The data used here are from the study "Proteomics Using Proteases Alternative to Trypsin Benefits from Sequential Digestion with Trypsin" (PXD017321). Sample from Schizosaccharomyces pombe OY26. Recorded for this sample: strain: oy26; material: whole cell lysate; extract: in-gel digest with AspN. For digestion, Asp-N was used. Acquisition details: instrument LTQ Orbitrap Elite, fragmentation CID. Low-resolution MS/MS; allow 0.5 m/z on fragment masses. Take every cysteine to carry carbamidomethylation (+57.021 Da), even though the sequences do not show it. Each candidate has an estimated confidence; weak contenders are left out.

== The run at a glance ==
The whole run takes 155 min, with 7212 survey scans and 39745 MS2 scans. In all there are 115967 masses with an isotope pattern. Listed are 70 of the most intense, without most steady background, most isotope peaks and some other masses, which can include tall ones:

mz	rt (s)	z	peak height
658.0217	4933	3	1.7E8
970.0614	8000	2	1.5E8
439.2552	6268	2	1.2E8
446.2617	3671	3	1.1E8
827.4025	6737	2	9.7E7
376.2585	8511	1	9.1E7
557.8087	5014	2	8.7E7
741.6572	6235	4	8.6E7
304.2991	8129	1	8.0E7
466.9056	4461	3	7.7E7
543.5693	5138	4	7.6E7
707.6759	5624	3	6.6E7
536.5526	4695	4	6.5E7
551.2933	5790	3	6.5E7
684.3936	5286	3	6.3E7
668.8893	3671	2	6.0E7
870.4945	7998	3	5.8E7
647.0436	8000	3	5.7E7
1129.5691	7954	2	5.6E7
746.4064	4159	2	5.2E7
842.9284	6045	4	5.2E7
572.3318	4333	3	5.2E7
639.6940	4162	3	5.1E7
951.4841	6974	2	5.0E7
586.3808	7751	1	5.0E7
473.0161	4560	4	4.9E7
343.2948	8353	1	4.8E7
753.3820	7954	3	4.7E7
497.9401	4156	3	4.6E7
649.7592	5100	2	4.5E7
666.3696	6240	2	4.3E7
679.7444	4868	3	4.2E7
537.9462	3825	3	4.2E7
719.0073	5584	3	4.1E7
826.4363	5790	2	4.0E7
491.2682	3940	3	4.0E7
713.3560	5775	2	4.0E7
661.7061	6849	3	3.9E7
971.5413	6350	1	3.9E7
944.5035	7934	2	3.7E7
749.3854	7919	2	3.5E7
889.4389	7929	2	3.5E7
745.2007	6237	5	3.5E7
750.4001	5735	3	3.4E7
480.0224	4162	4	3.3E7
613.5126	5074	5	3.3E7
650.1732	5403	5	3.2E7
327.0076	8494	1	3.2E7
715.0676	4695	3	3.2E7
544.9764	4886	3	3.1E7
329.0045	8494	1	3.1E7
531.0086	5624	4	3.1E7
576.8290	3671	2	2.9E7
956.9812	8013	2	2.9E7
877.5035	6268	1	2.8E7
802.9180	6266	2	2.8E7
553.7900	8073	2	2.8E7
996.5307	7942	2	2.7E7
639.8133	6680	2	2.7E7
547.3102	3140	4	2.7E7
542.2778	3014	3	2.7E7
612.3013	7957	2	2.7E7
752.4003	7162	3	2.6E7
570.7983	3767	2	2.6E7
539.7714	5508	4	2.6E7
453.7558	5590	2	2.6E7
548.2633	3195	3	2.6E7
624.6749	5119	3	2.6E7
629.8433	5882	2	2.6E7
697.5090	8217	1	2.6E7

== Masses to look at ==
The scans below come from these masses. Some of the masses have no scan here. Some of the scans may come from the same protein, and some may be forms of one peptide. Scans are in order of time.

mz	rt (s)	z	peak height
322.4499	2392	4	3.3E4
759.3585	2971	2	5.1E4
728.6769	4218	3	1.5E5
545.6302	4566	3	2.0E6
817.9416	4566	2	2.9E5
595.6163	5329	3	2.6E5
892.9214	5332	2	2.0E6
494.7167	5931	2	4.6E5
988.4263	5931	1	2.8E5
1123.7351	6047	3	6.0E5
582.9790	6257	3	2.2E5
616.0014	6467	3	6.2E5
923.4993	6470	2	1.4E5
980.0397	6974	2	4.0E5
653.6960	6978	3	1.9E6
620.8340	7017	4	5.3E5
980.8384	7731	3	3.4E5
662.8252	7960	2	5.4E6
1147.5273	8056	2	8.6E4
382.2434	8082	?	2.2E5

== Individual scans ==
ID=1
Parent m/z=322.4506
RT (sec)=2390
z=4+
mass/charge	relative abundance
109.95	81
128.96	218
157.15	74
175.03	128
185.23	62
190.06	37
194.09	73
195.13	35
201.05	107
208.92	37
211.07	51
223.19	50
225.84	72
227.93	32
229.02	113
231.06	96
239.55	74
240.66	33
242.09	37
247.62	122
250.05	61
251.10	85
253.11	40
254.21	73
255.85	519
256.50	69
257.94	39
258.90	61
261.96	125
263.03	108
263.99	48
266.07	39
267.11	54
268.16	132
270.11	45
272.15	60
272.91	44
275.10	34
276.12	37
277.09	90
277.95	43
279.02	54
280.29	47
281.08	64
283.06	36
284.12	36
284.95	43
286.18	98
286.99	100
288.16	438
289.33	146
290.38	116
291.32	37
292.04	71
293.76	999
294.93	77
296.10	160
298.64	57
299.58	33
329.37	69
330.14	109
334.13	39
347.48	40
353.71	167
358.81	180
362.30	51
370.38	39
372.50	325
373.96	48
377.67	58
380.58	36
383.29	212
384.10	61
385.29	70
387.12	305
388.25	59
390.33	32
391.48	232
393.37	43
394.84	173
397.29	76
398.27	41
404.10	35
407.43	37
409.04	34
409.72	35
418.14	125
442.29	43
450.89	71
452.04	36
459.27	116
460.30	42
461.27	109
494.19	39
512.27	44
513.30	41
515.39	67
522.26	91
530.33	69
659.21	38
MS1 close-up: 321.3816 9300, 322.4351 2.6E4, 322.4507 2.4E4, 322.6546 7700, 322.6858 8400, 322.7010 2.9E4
Suggested sequence: DLRHHIKVLR (prob. 99%)
Protein: Probable choline-phosphate cytidylyltransferase (SPCC1827.02c, O74975)
Assignments: 109.95: immonium H, 175.03: y1, 201.05: a2, 229.02: b2, 255.85: y6 3+, 288.16: y2, 330.14: b5 2+, 353.71: y8 3+, 383.29: y6 2+, 387.12: y3, 388.25: y3 iso1, 391.48: y9 3+, 515.39: y4, 522.26: b4, 659.21: b5

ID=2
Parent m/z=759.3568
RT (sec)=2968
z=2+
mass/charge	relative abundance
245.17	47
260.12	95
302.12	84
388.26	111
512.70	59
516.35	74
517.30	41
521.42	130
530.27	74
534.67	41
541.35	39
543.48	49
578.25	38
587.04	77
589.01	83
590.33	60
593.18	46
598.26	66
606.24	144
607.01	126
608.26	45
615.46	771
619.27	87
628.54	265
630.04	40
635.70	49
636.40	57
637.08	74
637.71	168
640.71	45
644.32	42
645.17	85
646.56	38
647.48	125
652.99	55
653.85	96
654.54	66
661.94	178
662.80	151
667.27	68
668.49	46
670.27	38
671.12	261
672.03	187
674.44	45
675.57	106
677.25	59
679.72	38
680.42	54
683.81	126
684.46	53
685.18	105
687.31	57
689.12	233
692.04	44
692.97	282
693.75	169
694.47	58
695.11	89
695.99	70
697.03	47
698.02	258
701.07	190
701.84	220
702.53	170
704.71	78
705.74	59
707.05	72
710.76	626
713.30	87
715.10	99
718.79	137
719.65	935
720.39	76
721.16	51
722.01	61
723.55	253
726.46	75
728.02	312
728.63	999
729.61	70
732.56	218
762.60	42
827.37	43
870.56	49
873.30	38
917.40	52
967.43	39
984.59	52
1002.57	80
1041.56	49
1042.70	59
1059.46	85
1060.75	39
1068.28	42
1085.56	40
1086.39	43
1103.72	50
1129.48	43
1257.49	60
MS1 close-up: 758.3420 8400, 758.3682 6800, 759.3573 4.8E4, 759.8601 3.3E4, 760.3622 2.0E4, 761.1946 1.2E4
Suggested sequence: DQDRRGQDGVESR (prob. 75%)
Protein: Uncharacterized MFS-type transporter C1271.10c (SPBC1271.10c, O94343), if the peptide is right
Assignments: 637.71: y11 2+, 645.17: y6-NH3, 661.94: y6, 671.12: b5, 701.84: y12 2+, 728.02: b6, 1257.49: y11-NH3

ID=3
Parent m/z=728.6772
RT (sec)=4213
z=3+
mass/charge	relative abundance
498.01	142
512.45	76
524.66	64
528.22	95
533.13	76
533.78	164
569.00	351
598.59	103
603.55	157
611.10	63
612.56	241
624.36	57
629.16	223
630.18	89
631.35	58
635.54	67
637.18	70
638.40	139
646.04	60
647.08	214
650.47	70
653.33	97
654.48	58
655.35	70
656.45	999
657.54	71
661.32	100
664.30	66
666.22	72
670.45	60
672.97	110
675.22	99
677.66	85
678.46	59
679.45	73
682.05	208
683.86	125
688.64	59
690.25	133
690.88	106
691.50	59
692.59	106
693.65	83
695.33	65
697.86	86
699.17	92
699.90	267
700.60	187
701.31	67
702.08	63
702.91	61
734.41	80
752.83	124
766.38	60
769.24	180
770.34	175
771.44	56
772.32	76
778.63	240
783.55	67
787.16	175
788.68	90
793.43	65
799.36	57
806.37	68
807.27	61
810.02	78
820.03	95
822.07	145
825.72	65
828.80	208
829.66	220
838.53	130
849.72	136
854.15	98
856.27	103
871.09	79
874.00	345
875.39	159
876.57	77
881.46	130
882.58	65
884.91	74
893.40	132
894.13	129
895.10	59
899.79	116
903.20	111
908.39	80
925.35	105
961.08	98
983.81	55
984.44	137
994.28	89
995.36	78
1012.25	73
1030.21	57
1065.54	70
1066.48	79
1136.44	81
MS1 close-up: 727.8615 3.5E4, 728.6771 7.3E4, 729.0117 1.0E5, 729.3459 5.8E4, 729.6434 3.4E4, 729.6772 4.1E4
Suggested sequence: DLPRVGNEIAASSSSATEENH (prob. 99%)
Protein: Probable choline-phosphate cytidylyltransferase (SPCC1827.02c, O74975)
Assignments: 528.22: y4, 569.00: b11 2+, 612.56: b12 2+, 629.16: y5, 630.18: y5 iso1, 638.40: b6, 699.17: b14 2+, 769.24: y7-H2O or b16-H2O 2+, 787.16: y7, 828.80: b17 2+, 856.27: y8-H2O, 874.00: y8, 881.46: b8, 882.58: b8 iso1, 893.40: b18 2+, 961.08: y9, 994.28: b9, 1065.54: b10, 1136.44: b11

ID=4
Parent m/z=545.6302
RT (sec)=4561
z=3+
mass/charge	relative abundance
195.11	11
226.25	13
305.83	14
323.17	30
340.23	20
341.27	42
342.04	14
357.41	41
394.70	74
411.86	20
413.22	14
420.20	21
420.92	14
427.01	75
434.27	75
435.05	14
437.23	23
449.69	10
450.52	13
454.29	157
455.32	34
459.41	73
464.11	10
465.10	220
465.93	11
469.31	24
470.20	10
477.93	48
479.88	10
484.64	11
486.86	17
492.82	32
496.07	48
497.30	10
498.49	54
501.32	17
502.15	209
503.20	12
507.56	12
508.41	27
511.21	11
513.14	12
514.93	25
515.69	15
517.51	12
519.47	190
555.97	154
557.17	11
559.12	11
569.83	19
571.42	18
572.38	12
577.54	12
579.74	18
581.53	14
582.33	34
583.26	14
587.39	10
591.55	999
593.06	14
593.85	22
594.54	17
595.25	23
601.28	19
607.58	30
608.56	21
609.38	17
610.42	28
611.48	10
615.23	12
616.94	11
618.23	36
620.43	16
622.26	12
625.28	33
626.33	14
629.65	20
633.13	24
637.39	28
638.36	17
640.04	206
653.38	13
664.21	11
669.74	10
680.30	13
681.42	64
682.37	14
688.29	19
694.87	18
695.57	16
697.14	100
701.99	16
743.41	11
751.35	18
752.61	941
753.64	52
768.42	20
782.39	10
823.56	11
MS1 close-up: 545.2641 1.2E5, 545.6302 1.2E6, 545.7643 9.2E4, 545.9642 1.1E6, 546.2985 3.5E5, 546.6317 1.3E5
Suggested sequence: DPARVAAWSRAPPQL (prob. 98%)
Protein: Uncharacterized protein C1711.08 (SPBC1711.08, Q9P782)
Assignments: 340.23: y3-NH3, 357.41: y3, 434.27: b8 2+, 437.23: y4-NH3, 454.29: y4, 455.32: y4 iso1, 502.15: b14 3+, 555.97: b10 2+, 591.55: b11 2+, 610.42: b6, 611.48: b6 iso1, 640.04: b12 2+, 752.61: b14 2+

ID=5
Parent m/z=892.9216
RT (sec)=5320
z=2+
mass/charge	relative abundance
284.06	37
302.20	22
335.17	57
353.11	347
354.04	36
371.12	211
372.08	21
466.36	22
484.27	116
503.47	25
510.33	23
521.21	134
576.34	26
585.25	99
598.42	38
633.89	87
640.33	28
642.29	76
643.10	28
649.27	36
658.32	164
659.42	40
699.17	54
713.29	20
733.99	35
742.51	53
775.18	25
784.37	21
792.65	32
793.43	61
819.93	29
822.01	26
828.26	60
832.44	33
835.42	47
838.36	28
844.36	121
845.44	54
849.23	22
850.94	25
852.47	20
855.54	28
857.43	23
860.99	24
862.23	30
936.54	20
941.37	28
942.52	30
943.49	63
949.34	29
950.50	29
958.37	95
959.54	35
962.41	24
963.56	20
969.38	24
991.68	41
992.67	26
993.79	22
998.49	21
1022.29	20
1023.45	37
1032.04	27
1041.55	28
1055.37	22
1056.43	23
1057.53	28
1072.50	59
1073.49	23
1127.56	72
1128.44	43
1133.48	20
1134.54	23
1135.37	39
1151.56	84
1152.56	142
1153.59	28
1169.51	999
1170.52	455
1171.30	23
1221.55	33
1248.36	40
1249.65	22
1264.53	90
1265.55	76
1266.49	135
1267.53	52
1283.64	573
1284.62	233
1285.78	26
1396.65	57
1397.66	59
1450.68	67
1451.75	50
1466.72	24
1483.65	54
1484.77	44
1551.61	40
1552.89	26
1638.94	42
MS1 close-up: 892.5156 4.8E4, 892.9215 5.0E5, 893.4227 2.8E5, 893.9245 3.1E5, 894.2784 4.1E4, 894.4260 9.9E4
Suggested sequence: (ac)-SATSINPNNWHWTSK (prob. 99%)
Protein: Uncharacterized protein C1711.08 (SPBC1711.08, Q9P782)
Assignments: 284.06: b3-H2O, 302.20: b3, 335.17: y3, 371.12: b4-H2O, 372.08: b4-H2O iso1, 484.27: b5-H2O, 521.21: y4, 585.25: y9 2+, 640.33: y5-H2O, 642.29: y10 2+, 658.32: y5, 659.42: y5 iso1, 713.29: b7, 844.36: y6, 845.44: y6 iso1, 958.37: y7, 959.54: y7 iso1, 1072.50: y8, 1073.49: y8 iso1, 1127.56: b10, 1128.44: b10 iso1, 1151.56: y9-H2O, 1152.56: y9-NH3, 1153.59: y9-NH3 iso1, 1169.51: y9, 1170.52: y9 iso1, 1264.53: b11, 1266.49: y10-NH3, 1267.53: y10-NH3 iso1, 1283.64: y10, 1284.62: y10 iso1, 1396.65: y11, 1397.66: y11 iso1, 1450.68: b12, 1451.75: b12 iso1, 1466.72: y12-NH3, 1483.65: y12, 1484.77: y12 iso1, 1551.61: b13

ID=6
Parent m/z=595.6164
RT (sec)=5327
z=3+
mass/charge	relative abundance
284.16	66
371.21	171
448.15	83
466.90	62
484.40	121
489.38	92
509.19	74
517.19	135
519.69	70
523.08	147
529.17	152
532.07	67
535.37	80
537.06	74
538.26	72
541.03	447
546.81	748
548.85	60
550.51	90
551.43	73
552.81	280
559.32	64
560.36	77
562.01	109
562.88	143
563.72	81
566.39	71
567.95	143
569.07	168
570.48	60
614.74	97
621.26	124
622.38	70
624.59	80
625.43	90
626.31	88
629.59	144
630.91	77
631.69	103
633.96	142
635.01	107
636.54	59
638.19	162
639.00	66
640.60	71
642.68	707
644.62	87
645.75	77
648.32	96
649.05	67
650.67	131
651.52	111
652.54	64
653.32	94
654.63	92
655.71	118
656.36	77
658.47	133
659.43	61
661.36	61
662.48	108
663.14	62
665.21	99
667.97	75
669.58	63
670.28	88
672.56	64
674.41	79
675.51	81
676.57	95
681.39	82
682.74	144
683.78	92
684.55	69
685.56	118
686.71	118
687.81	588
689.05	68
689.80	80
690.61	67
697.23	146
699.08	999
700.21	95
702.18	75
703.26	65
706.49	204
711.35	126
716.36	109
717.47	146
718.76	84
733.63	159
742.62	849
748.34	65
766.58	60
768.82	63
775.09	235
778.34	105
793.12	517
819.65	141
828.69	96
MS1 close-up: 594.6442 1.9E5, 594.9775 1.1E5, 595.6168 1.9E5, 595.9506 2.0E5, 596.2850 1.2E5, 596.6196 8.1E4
Suggested sequence: (ac)-SATSINPNNWHWTSK (prob. 99%)
Protein: Uncharacterized protein C1711.08 (SPBC1711.08, Q9P782)
Assignments: 284.16: b3-H2O, 642.68: y10 2+, 658.47: y5, 659.43: y5 iso1, 699.08: y11 2+, 742.62: y12 2+, 793.12: y13 2+, 828.69: y14 2+

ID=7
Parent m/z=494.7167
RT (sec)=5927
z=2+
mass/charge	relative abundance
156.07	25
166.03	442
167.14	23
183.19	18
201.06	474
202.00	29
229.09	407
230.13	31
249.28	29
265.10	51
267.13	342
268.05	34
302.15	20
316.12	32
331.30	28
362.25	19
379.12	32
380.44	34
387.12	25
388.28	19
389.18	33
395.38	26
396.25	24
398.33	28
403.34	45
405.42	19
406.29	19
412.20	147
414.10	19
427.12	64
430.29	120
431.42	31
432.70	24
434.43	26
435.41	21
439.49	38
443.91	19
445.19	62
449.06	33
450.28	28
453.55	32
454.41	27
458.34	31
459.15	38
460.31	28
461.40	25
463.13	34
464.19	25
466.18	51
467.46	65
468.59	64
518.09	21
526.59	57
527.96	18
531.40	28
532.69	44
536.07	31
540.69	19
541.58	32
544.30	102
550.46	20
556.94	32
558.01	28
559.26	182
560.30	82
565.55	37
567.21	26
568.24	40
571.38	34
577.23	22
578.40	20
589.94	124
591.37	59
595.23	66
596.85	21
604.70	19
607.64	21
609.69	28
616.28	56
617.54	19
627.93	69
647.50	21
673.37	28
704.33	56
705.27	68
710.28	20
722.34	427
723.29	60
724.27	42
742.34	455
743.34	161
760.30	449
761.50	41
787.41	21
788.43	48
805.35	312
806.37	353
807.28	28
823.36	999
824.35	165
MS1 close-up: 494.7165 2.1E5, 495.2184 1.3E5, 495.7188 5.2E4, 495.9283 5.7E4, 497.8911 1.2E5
Suggested sequence: DISENYTF (prob. 99%)
Protein: Uncharacterized protein C1711.08 (SPBC1711.08, Q9P782)
Assignments: 166.03: y1, 201.06: a2, 229.09: b2, 267.13: y2, 316.12: b3, 412.20: y3-H2O, 430.29: y3, 431.42: y3 iso1, 445.19: b4, 544.30: y4, 559.26: b5, 560.30: b5 iso1, 673.37: y5, 704.33: b6-H2O, 705.27: b6-NH3, 722.34: b6, 723.29: b6 iso1, 760.30: y6, 761.50: y6 iso1, 805.35: b7-H2O, 806.37: b7-NH3, 807.28: b7-NH3 iso1, 823.36: b7, 824.35: b7 iso1

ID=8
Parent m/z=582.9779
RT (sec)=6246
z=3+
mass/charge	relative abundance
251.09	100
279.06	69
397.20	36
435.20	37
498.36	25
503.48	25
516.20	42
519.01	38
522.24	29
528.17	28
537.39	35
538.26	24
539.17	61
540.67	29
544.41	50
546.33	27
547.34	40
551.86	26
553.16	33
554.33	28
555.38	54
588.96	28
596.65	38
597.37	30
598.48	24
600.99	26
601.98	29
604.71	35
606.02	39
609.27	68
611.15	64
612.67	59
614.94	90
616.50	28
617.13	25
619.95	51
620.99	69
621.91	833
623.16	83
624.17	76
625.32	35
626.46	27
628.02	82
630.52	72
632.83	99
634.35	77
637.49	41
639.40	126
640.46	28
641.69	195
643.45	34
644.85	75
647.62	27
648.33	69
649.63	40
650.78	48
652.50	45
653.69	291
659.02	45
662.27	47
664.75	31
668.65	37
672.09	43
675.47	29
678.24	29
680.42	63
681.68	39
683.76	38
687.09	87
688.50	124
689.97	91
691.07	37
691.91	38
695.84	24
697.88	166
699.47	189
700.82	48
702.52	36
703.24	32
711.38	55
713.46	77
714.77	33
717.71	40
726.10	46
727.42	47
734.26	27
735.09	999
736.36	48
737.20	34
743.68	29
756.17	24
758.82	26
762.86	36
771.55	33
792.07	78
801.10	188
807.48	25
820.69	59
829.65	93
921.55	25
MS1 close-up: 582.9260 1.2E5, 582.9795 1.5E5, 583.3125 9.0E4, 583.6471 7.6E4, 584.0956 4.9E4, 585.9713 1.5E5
Suggested sequence: DYYIRPIKTVFGFGA (prob. 99%)
Protein: Uncharacterized protein C1711.08 (SPBC1711.08, Q9P782)
Assignments: 251.09: a2, 279.06: b2, 653.69: y12 2+, 689.97: b11-H2O 2+, 711.38: b5, 735.09: y13 2+, 801.10: b13 2+, 829.65: b14 2+

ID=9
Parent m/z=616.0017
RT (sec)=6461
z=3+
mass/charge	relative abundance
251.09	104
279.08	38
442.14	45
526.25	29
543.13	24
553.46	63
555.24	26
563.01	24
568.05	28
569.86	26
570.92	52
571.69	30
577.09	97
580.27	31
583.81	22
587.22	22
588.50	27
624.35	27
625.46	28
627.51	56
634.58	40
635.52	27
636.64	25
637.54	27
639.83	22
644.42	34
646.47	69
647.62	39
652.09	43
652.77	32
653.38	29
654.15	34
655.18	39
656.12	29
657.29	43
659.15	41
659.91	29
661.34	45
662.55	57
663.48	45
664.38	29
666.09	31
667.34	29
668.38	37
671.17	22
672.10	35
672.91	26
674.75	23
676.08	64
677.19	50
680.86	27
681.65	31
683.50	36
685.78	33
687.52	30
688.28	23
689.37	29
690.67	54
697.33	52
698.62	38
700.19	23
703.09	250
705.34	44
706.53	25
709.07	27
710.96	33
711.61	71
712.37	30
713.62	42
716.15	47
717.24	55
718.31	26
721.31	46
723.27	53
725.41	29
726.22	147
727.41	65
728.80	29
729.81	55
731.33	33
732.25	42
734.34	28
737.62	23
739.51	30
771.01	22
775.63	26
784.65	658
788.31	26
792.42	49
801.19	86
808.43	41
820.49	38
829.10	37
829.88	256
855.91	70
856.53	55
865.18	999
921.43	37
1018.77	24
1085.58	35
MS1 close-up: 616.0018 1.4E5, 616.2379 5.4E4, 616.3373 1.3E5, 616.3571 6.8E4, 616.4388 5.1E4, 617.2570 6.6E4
Relative to scan 8, the neutral mass is about 99.07 Da heavier. The peaks in common include scan 8's b2, b13 2+ and b14 2+. Shifted by that mass, divided by the ion's charge: that scan's y12 2+ to 703.09 (y13 2+ here), y13 2+ to 784.65 (y14 2+ here).
Suggested sequence: DYYIRPIKTVFGFGAV (prob. 99%)
Protein: Uncharacterized protein C1711.08 (SPBC1711.08, Q9P782)
Assignments: 251.09: a2, 279.08: b2, 442.14: b3, 555.24: b4, 577.09: b15 3+, 703.09: y13 2+, 784.65: y14 2+, 801.19: b13 2+, 808.43: b6, 829.88: b14 2+, 865.18: b15 2+, 921.43: b7

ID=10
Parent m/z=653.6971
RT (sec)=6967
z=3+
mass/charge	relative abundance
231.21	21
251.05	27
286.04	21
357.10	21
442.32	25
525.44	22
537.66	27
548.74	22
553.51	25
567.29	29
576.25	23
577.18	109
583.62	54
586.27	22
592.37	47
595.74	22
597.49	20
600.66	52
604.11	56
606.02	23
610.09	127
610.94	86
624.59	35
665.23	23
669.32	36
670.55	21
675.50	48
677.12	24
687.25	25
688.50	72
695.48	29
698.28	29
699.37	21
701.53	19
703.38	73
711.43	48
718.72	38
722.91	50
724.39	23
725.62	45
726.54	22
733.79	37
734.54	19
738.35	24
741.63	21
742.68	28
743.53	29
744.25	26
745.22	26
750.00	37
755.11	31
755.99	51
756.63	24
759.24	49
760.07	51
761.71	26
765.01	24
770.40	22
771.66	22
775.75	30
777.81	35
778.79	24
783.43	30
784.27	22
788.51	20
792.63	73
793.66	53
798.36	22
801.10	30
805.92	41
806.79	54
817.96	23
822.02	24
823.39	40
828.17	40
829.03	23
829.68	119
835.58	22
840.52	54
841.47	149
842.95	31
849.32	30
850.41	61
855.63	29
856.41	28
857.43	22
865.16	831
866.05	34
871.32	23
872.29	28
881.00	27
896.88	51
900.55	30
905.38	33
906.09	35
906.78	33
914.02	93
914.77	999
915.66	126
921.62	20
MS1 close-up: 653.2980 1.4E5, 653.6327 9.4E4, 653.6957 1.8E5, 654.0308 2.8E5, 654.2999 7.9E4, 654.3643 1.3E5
Against scan 9, the neutral mass is about 113.09 Da heavier. The peaks in common include that scan's b14 2+, b15 2+ and b15 3+. Moved by the same mass, divided by the ion's charge: that scan's y14 2+ to 841.47 (y15 2+ here).
Suggested sequence: DYYIRPIKTVFGFGAVL (prob. 99%)
Protein: Uncharacterized protein C1711.08 (SPBC1711.08, Q9P782)
Assignments: 231.21: y2, 577.18: b15 3+, 610.09: b16 3+, 711.43: b5, 829.68: b14 2+, 841.47: y15 2+, 865.16: b15 2+, 914.77: b16 2+

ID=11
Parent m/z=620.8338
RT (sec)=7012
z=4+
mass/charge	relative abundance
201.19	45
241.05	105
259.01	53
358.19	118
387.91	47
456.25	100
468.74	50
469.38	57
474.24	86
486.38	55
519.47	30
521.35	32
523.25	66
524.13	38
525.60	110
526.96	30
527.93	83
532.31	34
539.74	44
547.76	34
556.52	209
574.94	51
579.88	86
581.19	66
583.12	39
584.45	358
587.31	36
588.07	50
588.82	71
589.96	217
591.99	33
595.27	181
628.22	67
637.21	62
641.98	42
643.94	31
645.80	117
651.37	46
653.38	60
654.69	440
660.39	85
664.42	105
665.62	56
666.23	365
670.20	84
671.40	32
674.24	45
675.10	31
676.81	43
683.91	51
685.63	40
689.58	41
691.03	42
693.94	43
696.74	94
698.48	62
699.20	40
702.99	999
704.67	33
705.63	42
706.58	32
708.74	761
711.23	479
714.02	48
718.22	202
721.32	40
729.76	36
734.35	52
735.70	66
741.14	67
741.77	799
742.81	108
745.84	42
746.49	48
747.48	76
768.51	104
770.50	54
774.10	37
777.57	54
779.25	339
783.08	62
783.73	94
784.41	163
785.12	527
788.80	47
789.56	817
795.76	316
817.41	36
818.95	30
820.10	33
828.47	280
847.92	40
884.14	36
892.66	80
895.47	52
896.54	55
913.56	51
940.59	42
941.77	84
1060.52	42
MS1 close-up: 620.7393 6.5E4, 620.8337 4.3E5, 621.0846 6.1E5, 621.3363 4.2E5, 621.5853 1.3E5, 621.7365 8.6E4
Suggested sequence: (ac)-SEVQIVKSFLEELSKTPRNHP (prob. 99%)
Protein: Uncharacterized ubiquitin-like protein C800.12c (SPBC800.12c, Q9HGL0)
Assignments: 241.05: b2-H2O, 259.01: b2, 358.19: b3, 523.25: y4, 525.60: y9 2+, 589.96: y10 2+, 595.27: y15 3+, 654.69: y11 2+, 698.48: b6, 708.74: y18 3+, 711.23: y12 2+, 721.32: y6, 741.77: y19 3+, 784.41: y13 2+, 789.56: b20 3+, 913.56: b8, 941.77: y16 2+, 1060.52: b9

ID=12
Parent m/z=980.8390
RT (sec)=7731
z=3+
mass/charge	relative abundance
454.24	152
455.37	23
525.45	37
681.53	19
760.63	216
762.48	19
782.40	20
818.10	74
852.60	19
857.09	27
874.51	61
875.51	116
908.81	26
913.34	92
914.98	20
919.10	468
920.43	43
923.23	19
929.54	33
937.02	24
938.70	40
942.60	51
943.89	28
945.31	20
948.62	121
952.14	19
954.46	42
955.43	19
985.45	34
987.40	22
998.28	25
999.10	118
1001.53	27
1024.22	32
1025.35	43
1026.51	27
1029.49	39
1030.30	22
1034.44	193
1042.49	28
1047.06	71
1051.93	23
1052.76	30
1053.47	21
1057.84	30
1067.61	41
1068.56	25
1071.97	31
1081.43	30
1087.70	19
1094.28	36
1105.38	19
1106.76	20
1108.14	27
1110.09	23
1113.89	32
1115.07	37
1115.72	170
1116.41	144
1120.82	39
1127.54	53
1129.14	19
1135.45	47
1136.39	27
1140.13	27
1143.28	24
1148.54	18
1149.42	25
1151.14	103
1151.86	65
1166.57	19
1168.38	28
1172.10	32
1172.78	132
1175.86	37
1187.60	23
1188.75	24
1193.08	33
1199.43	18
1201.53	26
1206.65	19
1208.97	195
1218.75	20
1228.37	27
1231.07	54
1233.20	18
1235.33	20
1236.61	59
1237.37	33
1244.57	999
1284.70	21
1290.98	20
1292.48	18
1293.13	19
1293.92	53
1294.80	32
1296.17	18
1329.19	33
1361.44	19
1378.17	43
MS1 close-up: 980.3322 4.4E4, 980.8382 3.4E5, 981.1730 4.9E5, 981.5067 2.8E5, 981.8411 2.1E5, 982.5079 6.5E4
Relative to scan 4, the neutral mass is about 1305.63 Da heavier. The peaks in common include scan 4's y4. Shifted by that mass, divided by the ion's charge: that scan's b10 2+ to 1208.97 (b22 2+ here), b11 2+ to 1244.57 (b23 2+ here).
Suggested sequence: DAPANELYATFLDPARVAAWSRAPPQL (prob. 99%)
Protein: Uncharacterized protein C1711.08 (SPBC1711.08, Q9P782)
Assignments: 454.24: y4, 455.37: y4 iso1, 525.45: y5, 760.63: y14 2+, 818.10: y15 2+, 919.10: y25 3+, 954.46: y8, 955.43: y8 iso1, 1034.44: y19 2+, 1115.72: y20 2+, 1172.10: y21 2+, 1208.97: b22 2+, 1236.61: y22 2+, 1244.57: b23 2+, 1329.19: y24 2+

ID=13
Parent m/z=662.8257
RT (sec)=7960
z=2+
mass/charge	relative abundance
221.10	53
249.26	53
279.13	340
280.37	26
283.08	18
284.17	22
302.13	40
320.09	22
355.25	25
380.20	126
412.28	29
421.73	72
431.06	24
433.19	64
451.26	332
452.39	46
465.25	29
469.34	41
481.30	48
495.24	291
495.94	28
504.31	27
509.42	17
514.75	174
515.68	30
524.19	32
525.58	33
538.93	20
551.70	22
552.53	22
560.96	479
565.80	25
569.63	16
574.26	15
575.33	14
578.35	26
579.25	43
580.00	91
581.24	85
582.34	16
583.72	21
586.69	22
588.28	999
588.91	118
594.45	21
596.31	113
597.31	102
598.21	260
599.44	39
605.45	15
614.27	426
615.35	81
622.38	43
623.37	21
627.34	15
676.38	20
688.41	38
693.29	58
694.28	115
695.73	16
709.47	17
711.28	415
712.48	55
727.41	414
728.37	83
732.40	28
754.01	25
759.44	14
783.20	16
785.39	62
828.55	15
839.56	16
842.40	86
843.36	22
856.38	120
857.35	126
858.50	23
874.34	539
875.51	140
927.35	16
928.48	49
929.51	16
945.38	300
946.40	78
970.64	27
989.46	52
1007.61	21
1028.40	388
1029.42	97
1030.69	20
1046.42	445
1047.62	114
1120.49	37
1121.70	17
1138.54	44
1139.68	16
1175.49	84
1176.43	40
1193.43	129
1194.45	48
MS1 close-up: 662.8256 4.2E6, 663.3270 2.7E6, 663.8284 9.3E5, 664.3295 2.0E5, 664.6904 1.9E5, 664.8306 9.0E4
Suggested sequence: DAPANELYATFL (prob. 99%)
Protein: Uncharacterized protein C1711.08 (SPBC1711.08, Q9P782)
Assignments: 279.13: y2, 284.17: b3, 355.25: b4, 380.20: y3, 433.19: y4-H2O, 451.26: y4, 452.39: y4 iso1, 596.31: y5-H2O, 598.21: b6, 614.27: y5, 615.35: y5 iso1, 693.29: b7-H2O, 694.28: b7-NH3, 711.28: b7, 727.41: y6, 728.37: y6 iso1, 856.38: y7, 857.35: b8-NH3, 858.50: b8-NH3 iso1, 874.34: b8, 875.51: b8 iso1, 927.35: b9-H2O, 945.38: b9, 946.40: b9 iso1, 1028.40: b10-H2O, 1046.42: b10, 1120.49: y10-H2O, 1138.54: y10, 1139.68: y10 iso1, 1175.49: b11-H2O, 1193.43: b11, 1194.45: b11 iso1

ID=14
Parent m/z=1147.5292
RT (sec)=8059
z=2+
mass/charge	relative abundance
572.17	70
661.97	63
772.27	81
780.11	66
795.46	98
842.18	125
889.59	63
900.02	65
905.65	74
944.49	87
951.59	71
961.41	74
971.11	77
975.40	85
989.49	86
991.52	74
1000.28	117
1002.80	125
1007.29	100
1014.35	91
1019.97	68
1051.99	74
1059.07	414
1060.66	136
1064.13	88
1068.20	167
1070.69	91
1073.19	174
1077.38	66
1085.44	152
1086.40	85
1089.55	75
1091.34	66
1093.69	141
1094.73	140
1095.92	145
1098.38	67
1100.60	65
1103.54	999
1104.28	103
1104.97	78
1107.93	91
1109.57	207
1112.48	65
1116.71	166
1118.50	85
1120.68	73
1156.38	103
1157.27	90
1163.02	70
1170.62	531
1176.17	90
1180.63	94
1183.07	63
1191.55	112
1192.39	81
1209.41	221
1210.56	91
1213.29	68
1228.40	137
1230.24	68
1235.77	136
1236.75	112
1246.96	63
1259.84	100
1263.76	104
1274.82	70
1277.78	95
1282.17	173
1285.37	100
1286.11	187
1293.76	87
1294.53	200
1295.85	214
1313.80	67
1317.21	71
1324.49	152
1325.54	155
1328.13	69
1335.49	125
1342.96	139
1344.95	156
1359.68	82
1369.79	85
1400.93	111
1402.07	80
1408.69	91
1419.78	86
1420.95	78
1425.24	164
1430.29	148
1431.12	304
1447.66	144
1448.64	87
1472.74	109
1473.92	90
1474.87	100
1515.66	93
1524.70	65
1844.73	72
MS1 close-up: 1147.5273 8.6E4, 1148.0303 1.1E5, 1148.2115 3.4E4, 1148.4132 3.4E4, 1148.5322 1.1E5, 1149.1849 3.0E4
Suggested sequence: ISENYTFDAPANELYATFLD (prob. 25%); else DISENYTFDAPANELYATFL (prob. 10%)
Assignments (first sequence): 842.18: y7, 1085.44: y9, 1086.40: y9 iso1, 1156.38: y10, 1157.27: y10 iso1, 1191.55: b11-H2O, 1209.41: b11, 1210.56: b11 iso1, 1324.49: y12, 1325.54: y12 iso1

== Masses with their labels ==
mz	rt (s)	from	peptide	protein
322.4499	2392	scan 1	DLRHHIKVLR	SPCC1827.02c
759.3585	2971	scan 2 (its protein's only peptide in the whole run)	DQDRRGQDGVESR (uncertain)	SPBC1271.10c, if the peptide is right (rests on one peptide)
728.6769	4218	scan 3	DLPRVGNEIAASSSSATEENH	SPCC1827.02c
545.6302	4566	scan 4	DPARVAAWSRAPPQL	SPBC1711.08
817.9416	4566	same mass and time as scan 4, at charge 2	DPARVAAWSRAPPQL	SPBC1711.08
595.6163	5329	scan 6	(ac)-SATSINPNNWHWTSK	SPBC1711.08
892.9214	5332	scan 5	(ac)-SATSINPNNWHWTSK	SPBC1711.08
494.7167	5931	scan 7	DISENYTF	SPBC1711.08
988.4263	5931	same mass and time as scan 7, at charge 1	DISENYTF	SPBC1711.08
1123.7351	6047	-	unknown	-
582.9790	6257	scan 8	DYYIRPIKTVFGFGA	SPBC1711.08
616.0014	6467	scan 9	DYYIRPIKTVFGFGAV	SPBC1711.08
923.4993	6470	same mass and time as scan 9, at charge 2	DYYIRPIKTVFGFGAV	SPBC1711.08
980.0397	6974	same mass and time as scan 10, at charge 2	DYYIRPIKTVFGFGAVL	SPBC1711.08
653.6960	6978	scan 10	DYYIRPIKTVFGFGAVL	SPBC1711.08
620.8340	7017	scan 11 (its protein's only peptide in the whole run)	(ac)-SEVQIVKSFLEELSKTPRNHP	SPBC800.12c (rests on one peptide)
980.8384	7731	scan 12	DAPANELYATFLDPARVAAWSRAPPQL	SPBC1711.08
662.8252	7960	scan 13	DAPANELYATFL	SPBC1711.08
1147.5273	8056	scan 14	ISENYTFDAPANELYATFLD (only a guess)	-
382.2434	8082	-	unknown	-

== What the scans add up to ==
- Scans 1 and 3: 2 peptides of Probable choline-phosphate cytidylyltransferase (SPCC1827.02c, O74975). These scans cover residues 266-275 and 342-362 of its 362 residues.
- Scans 4, 5, 6, 7, 8, 9, 10, 12 and 13: 8 peptides of Uncharacterized protein C1711.08 (SPBC1711.08, Q9P782). These scans cover residues 2-16, 207-241 and 320-336 of its 336 residues.